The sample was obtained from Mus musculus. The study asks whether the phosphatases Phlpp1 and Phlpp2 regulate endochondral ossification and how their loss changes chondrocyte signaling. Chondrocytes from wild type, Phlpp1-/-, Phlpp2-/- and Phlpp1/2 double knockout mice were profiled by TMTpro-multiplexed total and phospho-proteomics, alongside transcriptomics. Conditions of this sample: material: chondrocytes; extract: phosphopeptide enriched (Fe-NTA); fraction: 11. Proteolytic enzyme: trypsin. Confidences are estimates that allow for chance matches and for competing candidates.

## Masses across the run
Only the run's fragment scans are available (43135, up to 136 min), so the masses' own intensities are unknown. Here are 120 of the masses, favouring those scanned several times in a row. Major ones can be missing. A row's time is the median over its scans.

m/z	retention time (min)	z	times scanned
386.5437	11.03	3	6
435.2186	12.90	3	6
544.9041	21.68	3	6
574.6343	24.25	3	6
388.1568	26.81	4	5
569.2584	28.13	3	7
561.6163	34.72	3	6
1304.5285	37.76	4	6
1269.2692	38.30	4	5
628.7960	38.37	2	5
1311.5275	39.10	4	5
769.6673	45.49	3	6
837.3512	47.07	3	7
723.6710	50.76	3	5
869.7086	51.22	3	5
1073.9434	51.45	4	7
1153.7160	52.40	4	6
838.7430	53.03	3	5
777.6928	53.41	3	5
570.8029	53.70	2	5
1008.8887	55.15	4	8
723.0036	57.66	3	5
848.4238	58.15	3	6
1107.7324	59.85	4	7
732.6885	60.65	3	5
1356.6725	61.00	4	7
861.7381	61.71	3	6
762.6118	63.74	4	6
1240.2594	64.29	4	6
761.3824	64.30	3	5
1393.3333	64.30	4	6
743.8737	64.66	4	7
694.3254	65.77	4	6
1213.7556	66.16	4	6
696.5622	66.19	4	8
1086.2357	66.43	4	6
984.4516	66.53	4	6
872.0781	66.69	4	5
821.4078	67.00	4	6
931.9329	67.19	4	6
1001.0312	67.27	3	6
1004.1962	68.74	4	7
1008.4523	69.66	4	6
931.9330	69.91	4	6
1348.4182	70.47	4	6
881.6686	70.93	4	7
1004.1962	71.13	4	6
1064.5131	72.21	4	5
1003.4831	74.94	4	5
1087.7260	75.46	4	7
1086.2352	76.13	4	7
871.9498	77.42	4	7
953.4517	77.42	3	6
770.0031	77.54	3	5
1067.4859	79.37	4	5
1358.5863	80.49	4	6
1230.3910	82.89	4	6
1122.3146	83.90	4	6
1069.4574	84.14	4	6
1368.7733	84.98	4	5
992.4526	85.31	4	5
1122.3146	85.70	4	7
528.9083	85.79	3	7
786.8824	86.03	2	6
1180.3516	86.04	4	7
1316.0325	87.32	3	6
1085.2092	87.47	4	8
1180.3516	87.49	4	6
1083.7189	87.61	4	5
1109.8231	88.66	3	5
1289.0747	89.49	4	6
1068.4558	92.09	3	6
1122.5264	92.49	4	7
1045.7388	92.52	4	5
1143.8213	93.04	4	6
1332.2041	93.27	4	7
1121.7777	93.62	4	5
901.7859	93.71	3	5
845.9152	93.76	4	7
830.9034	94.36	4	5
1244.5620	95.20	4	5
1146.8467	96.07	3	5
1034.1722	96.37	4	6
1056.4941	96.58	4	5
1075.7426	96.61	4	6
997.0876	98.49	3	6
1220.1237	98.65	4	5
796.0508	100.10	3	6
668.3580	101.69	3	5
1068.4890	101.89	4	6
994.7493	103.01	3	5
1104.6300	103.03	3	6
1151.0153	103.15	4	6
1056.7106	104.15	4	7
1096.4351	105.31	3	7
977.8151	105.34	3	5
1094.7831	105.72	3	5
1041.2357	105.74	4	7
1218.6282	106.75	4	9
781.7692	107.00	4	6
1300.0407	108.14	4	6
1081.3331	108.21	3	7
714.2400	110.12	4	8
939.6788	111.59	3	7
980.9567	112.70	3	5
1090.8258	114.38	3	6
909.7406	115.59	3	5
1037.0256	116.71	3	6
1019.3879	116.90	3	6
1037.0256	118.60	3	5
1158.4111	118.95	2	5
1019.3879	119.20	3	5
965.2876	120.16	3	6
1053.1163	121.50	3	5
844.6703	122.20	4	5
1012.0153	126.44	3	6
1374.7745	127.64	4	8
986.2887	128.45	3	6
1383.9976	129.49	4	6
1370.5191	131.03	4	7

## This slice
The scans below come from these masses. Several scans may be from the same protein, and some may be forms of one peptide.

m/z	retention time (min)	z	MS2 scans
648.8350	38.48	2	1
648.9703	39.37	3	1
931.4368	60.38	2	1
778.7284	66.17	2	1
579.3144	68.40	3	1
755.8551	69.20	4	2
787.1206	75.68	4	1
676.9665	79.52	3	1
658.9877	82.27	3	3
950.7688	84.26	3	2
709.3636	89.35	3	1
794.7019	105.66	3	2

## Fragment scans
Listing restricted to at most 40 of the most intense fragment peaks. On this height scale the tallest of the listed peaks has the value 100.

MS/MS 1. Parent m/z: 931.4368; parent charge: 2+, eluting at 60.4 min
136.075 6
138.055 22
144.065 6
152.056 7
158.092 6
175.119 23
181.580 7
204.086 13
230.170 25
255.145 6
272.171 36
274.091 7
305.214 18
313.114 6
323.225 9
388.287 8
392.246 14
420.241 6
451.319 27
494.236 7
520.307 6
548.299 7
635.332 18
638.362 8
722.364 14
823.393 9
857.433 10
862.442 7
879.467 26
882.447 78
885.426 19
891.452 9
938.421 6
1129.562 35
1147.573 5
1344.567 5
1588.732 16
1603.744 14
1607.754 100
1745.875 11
Top hit: [TMTpro]-SQDSYPGSPSLS[Phospho]PR
Conf.: 85%
Competing matches: [TMTpro]-SQDSYPGS[Phospho]PSLSPR (10%); [TMTpro]-SQDSYPGSPS[Phospho]LSPR (5%)
From: Ran-binding protein 10 (Ranbp10, Q6VN19)
Fragments explained for the leading candidate: 882.447 p-H3PO4²⁺, 272.171 y2, 1129.562 y11-H3PO4, 879.467 y9-H3PO4, 175.119 y1, 885.426 b5, 635.332 b3, 305.214 whole tag, 722.364 b4, 392.246 b1, 857.433 a5, 638.362 y6-H3PO4, 520.307 b2, 158.092 y1-NH3, 136.075 Imm-Y, 255.145 y2-NH3

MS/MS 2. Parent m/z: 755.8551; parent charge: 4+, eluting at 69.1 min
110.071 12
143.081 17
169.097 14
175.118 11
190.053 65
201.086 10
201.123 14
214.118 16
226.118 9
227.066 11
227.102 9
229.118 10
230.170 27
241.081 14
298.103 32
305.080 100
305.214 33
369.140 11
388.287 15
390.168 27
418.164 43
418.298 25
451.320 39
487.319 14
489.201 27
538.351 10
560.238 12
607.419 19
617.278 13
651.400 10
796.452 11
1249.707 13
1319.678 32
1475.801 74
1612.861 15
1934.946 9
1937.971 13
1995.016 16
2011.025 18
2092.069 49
Top hit: [Acetyl]-M[Oxidation]DLAAAAEPGAGS[Phospho]QHPEVRDEVAEK[TMTpro]
Conf.: 99%
Competing matches: none close
From: DNA replication licensing factor MCM6 (Mcm6, P97311)
Peaks accounted for: 305.080 b2, 1475.801 y10, 190.053 b1, 2092.069 y17-H3PO4, 418.164 b3, 451.320 y1, 305.214 whole tag, 489.201 b4, 390.168 a3, 143.081 internal-AA, 1995.016 y16-H3PO4, 214.118 internal-AAA, 1612.861 y11, 201.123 internal-DL-CO, 241.081 b2-CH4SO, 1249.707 y8, 110.071 Imm-H, 560.238 b5, 651.400 y3, 229.118 internal-DL, 201.086 internal-AE, 226.118 internal-PGA, 227.102 internal-EP

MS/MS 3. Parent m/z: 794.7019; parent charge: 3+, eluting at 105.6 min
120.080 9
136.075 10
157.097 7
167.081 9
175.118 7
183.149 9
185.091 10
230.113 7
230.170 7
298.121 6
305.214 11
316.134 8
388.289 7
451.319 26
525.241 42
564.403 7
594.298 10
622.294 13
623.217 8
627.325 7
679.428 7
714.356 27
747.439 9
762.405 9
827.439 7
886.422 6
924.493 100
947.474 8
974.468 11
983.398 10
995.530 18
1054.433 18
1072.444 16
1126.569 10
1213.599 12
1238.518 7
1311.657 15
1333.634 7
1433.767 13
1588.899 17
Top hit: [Acetyl]-AGRES[Phospho]PPPSAPSMAPISFGFTR
Conf.: 99%
Competing matches: none close
From: G-patch domain and KOW motifs-containing protein (Gpkow, Q56A08)
Peaks accounted for: 924.493 y8, 525.241 b5-H3PO4, 714.356 y6, 995.530 y9, 1054.433 b10-H2O, 1072.444 b10, 622.294 b6-H3PO4, 1213.599 y11, 974.468 b10-H3PO4, 1126.569 y10, 185.091 internal-PS, 983.398 b9-H2O, 167.081 internal-PS-H2O, 120.080 Imm-F, 623.217 b5, 316.134 internal-PSM, 175.118 y1, 157.097 internal-PS-CO, 627.325 y5, 827.439 y7, 1238.518 b12-H2O, 298.121 internal-PSM-H2O

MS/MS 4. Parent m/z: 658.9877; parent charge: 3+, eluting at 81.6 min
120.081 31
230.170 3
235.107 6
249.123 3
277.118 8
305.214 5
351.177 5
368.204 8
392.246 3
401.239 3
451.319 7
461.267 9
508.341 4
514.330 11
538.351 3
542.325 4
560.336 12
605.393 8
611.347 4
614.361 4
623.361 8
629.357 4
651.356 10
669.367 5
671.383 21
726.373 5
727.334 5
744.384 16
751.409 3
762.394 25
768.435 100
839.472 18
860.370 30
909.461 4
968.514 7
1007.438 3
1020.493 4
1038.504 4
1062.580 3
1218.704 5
Top hit: [TMTpro]-SS[Phospho]VSDFEAPGGRPSVV
Conf.: 95%
Competing matches: none close
From: Proline-rich protein 5 (Prr5, Q812A5)
Peaks accounted for: 768.435 y8, 120.081 Imm-F, 860.370 b5, 762.394 b5-H3PO4, 671.383 y7, 839.472 y9, 560.336 b3-H3PO4, 461.267 b2-H3PO4, 277.118 internal-FE, 368.204 internal-PGGR, 968.514 y10, 727.334 b4-H2O, 305.214 whole tag, 909.461 b6-H3PO4, 614.361 y6, 1038.504 b7-H3PO4, 1007.438 b6, 392.246 b1, 401.239 y4, 751.409 y8-NH3, 249.123 internal-FE-CO

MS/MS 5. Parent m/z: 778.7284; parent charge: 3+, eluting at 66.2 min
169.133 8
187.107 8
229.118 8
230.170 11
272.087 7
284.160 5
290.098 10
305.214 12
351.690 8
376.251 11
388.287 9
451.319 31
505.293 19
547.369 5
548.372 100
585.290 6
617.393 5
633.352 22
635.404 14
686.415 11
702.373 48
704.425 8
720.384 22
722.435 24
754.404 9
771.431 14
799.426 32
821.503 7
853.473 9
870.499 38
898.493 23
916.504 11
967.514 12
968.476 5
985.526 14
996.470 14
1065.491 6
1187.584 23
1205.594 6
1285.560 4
Top hit: [TMTpro]-AEQS[Phospho]PVSSDVEVSSPK[TMTpro]
Conf.: 95%
Competing matches: none close
From: Zinc finger protein 423 (Znf423, Q80TS5)
Peaks accounted for: 548.372 y2, 702.373 b4-H3PO4, 799.426 b5-H3PO4, 451.319 y1, 722.435 y4, 1187.584 b9-H3PO4, 898.493 b6-H3PO4, 633.352 b3, 505.293 b2, 985.526 b7-H3PO4, 996.470 b6, 635.404 y3, 305.214 whole tag, 376.251 b1, 290.098 internal-SSD, 704.425 y4-H2O, 229.118 internal-VE, 187.107 internal-VS, 821.503 y5, 272.087 internal-SSD-H2O, 1065.491 b7-H2O, 585.290 internal-PVSSDV, 968.476 a6, 284.160 internal-PVS, 617.393 y3-H2O, 1285.560 b9

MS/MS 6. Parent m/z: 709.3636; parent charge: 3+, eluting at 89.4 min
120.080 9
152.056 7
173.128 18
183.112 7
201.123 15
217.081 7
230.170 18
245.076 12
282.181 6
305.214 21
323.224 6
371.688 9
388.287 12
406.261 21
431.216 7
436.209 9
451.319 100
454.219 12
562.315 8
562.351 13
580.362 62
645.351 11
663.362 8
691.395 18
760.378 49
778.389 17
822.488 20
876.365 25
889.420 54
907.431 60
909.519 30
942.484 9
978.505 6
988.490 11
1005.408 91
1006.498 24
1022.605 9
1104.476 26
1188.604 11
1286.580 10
Top hit: [TMTpro]-TS[Phospho]STDEVLSLEEK[TMTpro]
Conf.: 45%
Competing matches: [TMTpro]-TSS[Phospho]TDEVLSLEEK[TMTpro] (45%); [TMTpro]-TSST[Phospho]DEVLSLEEK[TMTpro] (10%)
From: Isoform E47 of Transcription factor E2-alpha (Tcf3, P15806-2)
Fragments explained for the leading candidate: 451.319 y1, 1005.408 b6, 580.362 y2, 907.431 b6-H3PO4, 909.519 y5, 1104.476 b7, 876.365 b5, 1006.498 b7-H3PO4, 305.214 whole tag, 406.261 b1, 822.488 y4, 173.128 internal-LS-CO, 691.395 y3-H2O, 778.389 b5-H3PO4, 201.123 internal-LS, 562.351 y2-H2O, 245.076 internal-DE, 1286.580 b9-H2O, 1022.605 y6, 663.362 b4-H3PO4, 562.315 b3-H3PO4, 183.112 internal-LS-H2O, 217.081 internal-TD

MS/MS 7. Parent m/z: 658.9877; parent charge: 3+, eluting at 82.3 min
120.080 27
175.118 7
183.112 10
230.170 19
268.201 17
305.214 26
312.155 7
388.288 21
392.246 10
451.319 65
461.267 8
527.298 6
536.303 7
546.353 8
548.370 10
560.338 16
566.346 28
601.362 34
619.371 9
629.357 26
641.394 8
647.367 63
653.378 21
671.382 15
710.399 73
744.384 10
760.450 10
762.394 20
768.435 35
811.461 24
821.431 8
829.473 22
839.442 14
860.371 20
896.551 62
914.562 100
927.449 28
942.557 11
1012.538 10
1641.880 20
Same precursor as scan 4. Recurring here: that scan's b1, b5, y7 and y8.
Top hit: [TMTpro]-SS[Phospho]VSDFEAPGGRPSVV
Conf.: 75%
Competing matches: [TMTpro]-SSVS[Phospho]DFEAPGGRPSVV (10%)
From: Proline-rich protein 5 (Prr5, Q812A5)
Fragments explained for the leading candidate: 647.367 b4-H3PO4, 768.435 y8, 120.080 Imm-F, 305.214 whole tag, 653.378 y7-H2O, 762.394 b5-H3PO4, 860.371 b5, 560.338 b3-H3PO4, 671.382 y7, 392.246 b1, 461.267 b2-H3PO4

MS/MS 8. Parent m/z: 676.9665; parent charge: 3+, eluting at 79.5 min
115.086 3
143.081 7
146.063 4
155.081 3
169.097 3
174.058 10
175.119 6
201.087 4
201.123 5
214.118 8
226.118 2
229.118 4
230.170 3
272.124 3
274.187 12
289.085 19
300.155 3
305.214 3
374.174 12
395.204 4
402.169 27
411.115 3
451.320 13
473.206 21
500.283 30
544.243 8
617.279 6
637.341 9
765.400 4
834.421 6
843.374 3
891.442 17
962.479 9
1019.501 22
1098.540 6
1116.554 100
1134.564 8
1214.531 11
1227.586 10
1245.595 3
Top hit: [Acetyl]-MDLAAAAEPGAGS[Phospho]QHPEVR
Conf.: 99%
Competing matches: none close
From: DNA replication licensing factor MCM6 (Mcm6, P97311)
Peaks accounted for: 1116.554 y11-H3PO4, 500.283 y4, 402.169 b3, 1019.501 y10-H3PO4, 473.206 b4, 289.085 b2, 891.442 y8-H3PO4, 274.187 y2, 374.174 a3, 1214.531 y11, 174.058 b1, 637.341 y5, 962.479 y9-H3PO4, 214.118 internal-AAA, 544.243 b5, 143.081 internal-AA, 175.119 y1, 834.421 y7-H3PO4, 201.123 internal-DL-CO, 146.063 a1, 765.400 y6, 229.118 internal-DL, 201.087 internal-AE, 1245.595 y12-H3PO4, 155.081 internal-PG, 272.124 internal-AAE, 115.086 internal-AA-CO, 300.155 internal-DLA, 226.118 internal-PGA

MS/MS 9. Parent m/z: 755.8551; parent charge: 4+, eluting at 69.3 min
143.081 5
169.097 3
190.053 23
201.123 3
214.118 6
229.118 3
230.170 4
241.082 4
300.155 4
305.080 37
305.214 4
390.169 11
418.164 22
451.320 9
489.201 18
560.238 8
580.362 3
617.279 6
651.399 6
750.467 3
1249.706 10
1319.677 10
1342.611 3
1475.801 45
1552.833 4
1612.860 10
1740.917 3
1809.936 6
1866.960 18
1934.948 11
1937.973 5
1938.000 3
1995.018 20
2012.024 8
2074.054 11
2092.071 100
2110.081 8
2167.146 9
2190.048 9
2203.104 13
Same precursor as scan 2 and at about the same time. Recurring here: that scan's b3, b4, b5, y1, y3, y8, y10 and y11.
Top hit: [Acetyl]-M[Oxidation]DLAAAAEPGAGS[Phospho]QHPEVRDEVAEK[TMTpro]
Conf.: 99%
Competing matches: none close
From: DNA replication licensing factor MCM6 (Mcm6, P97311)
Peaks accounted for: 2092.071 y17-H3PO4, 1475.801 y10, 305.080 b2, 190.053 b1, 418.164 b3, 1995.018 y16-H3PO4, 489.201 b4, 1866.960 y14-H3PO4, 390.169 a3, 1612.860 y11, 1249.706 y8, 451.320 y1, 2190.048 y17, 560.238 b5, 214.118 internal-AAA, 1809.936 y13-H3PO4, 651.399 y3, 143.081 internal-AA, 300.155 internal-DLA, 241.082 b2-CH4SO, 305.214 whole tag, 201.123 internal-DL-CO, 1938.000 y15-H3PO4, 1740.917 y12, 750.467 y4, 229.118 internal-DL, 580.362 y2

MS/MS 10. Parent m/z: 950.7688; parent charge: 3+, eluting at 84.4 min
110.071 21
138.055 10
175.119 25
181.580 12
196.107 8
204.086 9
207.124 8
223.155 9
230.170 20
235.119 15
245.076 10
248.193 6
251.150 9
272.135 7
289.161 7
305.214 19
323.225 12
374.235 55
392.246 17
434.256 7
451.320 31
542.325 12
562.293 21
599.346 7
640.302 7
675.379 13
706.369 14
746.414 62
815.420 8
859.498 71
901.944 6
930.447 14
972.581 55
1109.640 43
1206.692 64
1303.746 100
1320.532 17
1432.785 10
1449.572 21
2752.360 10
Top hit: [TMTpro]-S[Phospho]PAGSEDC[Carbamidomethyl]DDEPPHLIALSSVNR
Conf.: 99%
Competing matches: none close
From: Serine/threonine-protein kinase RIO2 (Riok2, Q9CQS5)
Peaks accounted for: 1303.746 y12, 859.498 y8, 1206.692 y11, 746.414 y7, 972.581 y9, 1109.640 y10, 175.119 y1, 1449.572 b11-H3PO4, 562.293 y5, 110.071 Imm-H, 305.214 whole tag, 1320.532 b10-H3PO4, 235.119 internal-PH, 930.447 b7-H3PO4, 675.379 y6, 542.325 b3-H3PO4, 1432.785 y13, 245.076 internal-ED, 251.150 internal-HL, 223.155 internal-HL-CO, 815.420 b6-H3PO4, 207.124 internal-PH-CO, 272.135 y2-NH3, 289.161 y2, 640.302 b3, 599.346 b4-H3PO4

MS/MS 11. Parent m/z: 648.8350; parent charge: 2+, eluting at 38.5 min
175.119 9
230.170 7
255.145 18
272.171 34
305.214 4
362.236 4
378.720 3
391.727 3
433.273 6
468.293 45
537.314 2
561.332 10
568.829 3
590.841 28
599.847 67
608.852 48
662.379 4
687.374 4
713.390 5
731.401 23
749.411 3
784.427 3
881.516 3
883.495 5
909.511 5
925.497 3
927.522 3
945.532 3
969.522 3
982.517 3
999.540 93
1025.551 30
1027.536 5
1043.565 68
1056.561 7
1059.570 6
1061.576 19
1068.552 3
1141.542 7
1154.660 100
Top hit: [TMTpro]-GAQTS[Phospho]PVPR
Conf.: 99%
Competing matches: none close
From: Zinc finger protein 423 (Znf423, Q80TS5)
Peaks accounted for: 599.847 p-H3PO4²⁺, 468.293 y4, 272.171 y2, 731.401 b5-H3PO4, 255.145 y2-NH3, 561.332 b3, 175.119 y1, 433.273 b2, 305.214 whole tag, 662.379 b4, 362.236 b1, 927.522 b7-H3PO4, 537.314 y5-H3PO4

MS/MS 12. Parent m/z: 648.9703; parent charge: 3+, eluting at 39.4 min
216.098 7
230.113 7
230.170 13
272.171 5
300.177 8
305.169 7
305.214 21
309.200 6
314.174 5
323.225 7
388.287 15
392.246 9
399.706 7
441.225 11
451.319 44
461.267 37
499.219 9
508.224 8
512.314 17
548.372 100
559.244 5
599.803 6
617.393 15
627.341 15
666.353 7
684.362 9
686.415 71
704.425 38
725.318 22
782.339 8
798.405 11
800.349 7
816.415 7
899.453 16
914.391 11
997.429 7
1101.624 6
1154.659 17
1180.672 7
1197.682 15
Top hit: [TMTpro]-SS[Phospho]PSGNTQSS[Phospho]PK[TMTpro]
Conf.: 98%
Competing matches: none close
From: B-cell CLL/lymphoma 9 protein (Bcl9, Q9D219)
Peaks accounted for: 548.372 y2, 451.319 y1, 704.425 y4-H3PO4, 461.267 b2-H3PO4, 725.318 b4-H2O, 305.214 whole tag, 617.393 y3-H3PO4, 914.391 b6, 392.246 b1, 782.339 b5-H2O, 816.415 b6-H3PO4, 997.429 b7-H2O, 800.349 b5, 216.098 internal-NT, 230.113 internal-TQ, 309.200 y3-H3PO4²⁺, 559.244 b2

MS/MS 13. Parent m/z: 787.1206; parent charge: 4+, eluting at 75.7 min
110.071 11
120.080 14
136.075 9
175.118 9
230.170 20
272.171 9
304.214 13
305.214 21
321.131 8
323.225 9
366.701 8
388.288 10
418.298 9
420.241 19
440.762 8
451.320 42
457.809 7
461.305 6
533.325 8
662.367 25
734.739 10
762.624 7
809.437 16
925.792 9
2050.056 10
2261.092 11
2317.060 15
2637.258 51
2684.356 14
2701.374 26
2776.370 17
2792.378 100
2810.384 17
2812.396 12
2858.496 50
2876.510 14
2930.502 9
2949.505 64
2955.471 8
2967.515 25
Top hit: [TMTpro]-DLEFC[Carbamidomethyl]S[Phospho]T[Phospho]EEEK[TMTpro]ETGDRK[TMTpro]
Conf.: 80%
Competing matches: [TMTpro]-DLEFC[Carbamidomethyl]S[Phospho]TEEEK[TMTpro]ET[Phospho]GDRK[TMTpro] (5%)
From: La ribonucleoprotein 7, transcriptional regulator, pseudogene (Larp7-ps, A2AMD0)
Fragments explained for the leading candidate: 451.320 y1, 662.367 b3, 305.214 whole tag, 420.241 b1, 809.437 b4, 120.080 Imm-F, 304.214 y2²⁺, 440.762 y5²⁺, 533.325 b2, 762.624 p-H3PO4⁴⁺

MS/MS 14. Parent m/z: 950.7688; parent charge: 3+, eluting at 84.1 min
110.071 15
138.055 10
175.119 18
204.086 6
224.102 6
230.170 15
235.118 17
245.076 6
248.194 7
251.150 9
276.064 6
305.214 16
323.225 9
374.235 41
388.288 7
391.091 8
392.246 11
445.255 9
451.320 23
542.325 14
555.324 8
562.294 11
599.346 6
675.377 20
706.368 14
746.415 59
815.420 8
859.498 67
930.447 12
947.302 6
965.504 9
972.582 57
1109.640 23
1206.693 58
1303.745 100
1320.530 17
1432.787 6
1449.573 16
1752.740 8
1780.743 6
The same precursor as scan 10 and at about the same time. The peaks in common include that scan's y6, y7, y8, y9, y10, y11, y12 and y13.
Top hit: [TMTpro]-S[Phospho]PAGSEDC[Carbamidomethyl]DDEPPHLIALSSVNR
Conf.: 99%
Competing matches: none close
From: Serine/threonine-protein kinase RIO2 (Riok2, Q9CQS5)
Peaks accounted for: 1303.745 y12, 859.498 y8, 746.415 y7, 1206.693 y11, 972.582 y9, 1109.640 y10, 675.377 y6, 175.119 y1, 235.118 internal-PH, 1320.530 b10-H3PO4, 305.214 whole tag, 1449.573 b11-H3PO4, 110.071 Imm-H, 542.325 b3-H3PO4, 930.447 b7-H3PO4, 562.294 y5, 445.255 internal-PPHL, 251.150 internal-HL, 391.091 internal-DC[Carbamidomethyl]D, 815.420 b6-H3PO4, 555.324 y10²⁺, 276.064 internal-DC[Carbamidomethyl], 1432.787 y13, 1780.743 b14-H3PO4, 599.346 b4-H3PO4, 245.076 internal-ED

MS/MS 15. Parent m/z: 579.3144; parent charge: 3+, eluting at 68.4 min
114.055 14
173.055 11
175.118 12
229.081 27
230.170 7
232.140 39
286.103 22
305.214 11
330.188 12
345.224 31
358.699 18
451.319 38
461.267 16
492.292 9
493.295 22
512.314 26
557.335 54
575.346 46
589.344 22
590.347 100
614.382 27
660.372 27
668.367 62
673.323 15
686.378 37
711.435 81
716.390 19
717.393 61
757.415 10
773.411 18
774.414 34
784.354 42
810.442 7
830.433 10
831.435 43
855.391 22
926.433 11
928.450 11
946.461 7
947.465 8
Top hit: [TMTpro]-SS[Phospho]PQAAVPYK[TMTpro]
Conf.: 95%
Competing matches: none close
From: Activity-dependent neuroprotector homeobox protein (Adnp, Q9Z103)
Peaks accounted for: 711.435 y3, 784.354 b4, 451.319 y1, 686.378 b4-H3PO4, 614.382 y2, 855.391 b5, 589.344 y8²⁺, 461.267 b2-H3PO4, 926.433 b6, 305.214 whole tag, 757.415 b5-H3PO4

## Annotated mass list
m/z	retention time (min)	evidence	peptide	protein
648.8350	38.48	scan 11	[TMTpro]-GAQTS[Phospho]PVPR	Znf423
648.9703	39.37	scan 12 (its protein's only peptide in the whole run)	[TMTpro]-SS[Phospho]PSGNTQSS[Phospho]PK[TMTpro]	Bcl9 (rests on one peptide)
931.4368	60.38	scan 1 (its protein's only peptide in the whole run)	[TMTpro]-SQDSYPGSPSLS[Phospho]PR (site uncertain)	Ranbp10 (rests on one peptide)
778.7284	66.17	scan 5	[TMTpro]-AEQS[Phospho]PVSSDVEVSSPK[TMTpro]	Znf423
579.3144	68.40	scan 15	[TMTpro]-SS[Phospho]PQAAVPYK[TMTpro]	Adnp
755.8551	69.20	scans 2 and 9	[Acetyl]-M[Oxidation]DLAAAAEPGAGS[Phospho]QHPEVRDEVAEK[TMTpro]	Mcm6
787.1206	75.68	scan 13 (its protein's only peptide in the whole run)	[TMTpro]-DLEFC[Carbamidomethyl]S[Phospho]T[Phospho]EEEK[TMTpro]ETGDRK[TMTpro] (site uncertain)	Larp7-ps (rests on one peptide)
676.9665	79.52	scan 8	[Acetyl]-MDLAAAAEPGAGS[Phospho]QHPEVR	Mcm6
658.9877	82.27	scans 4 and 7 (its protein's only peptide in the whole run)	[TMTpro]-SS[Phospho]VSDFEAPGGRPSVV	Prr5 (rests on one peptide)
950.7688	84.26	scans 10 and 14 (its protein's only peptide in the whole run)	[TMTpro]-S[Phospho]PAGSEDC[Carbamidomethyl]DDEPPHLIALSSVNR	Riok2 (rests on one peptide)
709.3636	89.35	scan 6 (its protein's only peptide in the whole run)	[TMTpro]-TS[Phospho]STDEVLSLEEK[TMTpro] (site uncertain)	Tcf3 (rests on one peptide)
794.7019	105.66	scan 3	[Acetyl]-AGRES[Phospho]PPPSAPSMAPISFGFTR	Gpkow

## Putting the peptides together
- Scans 2, 8 and 9: 2 peptides of DNA replication licensing factor MCM6 (Mcm6, P97311). These scans cover residues 1-25 of its 821 residues.
- Scans 5 and 11: 2 peptides of Zinc finger protein 423 (Znf423, Q80TS5). These scans cover residues 609-624 and 1164-1172 of its 1292 residues.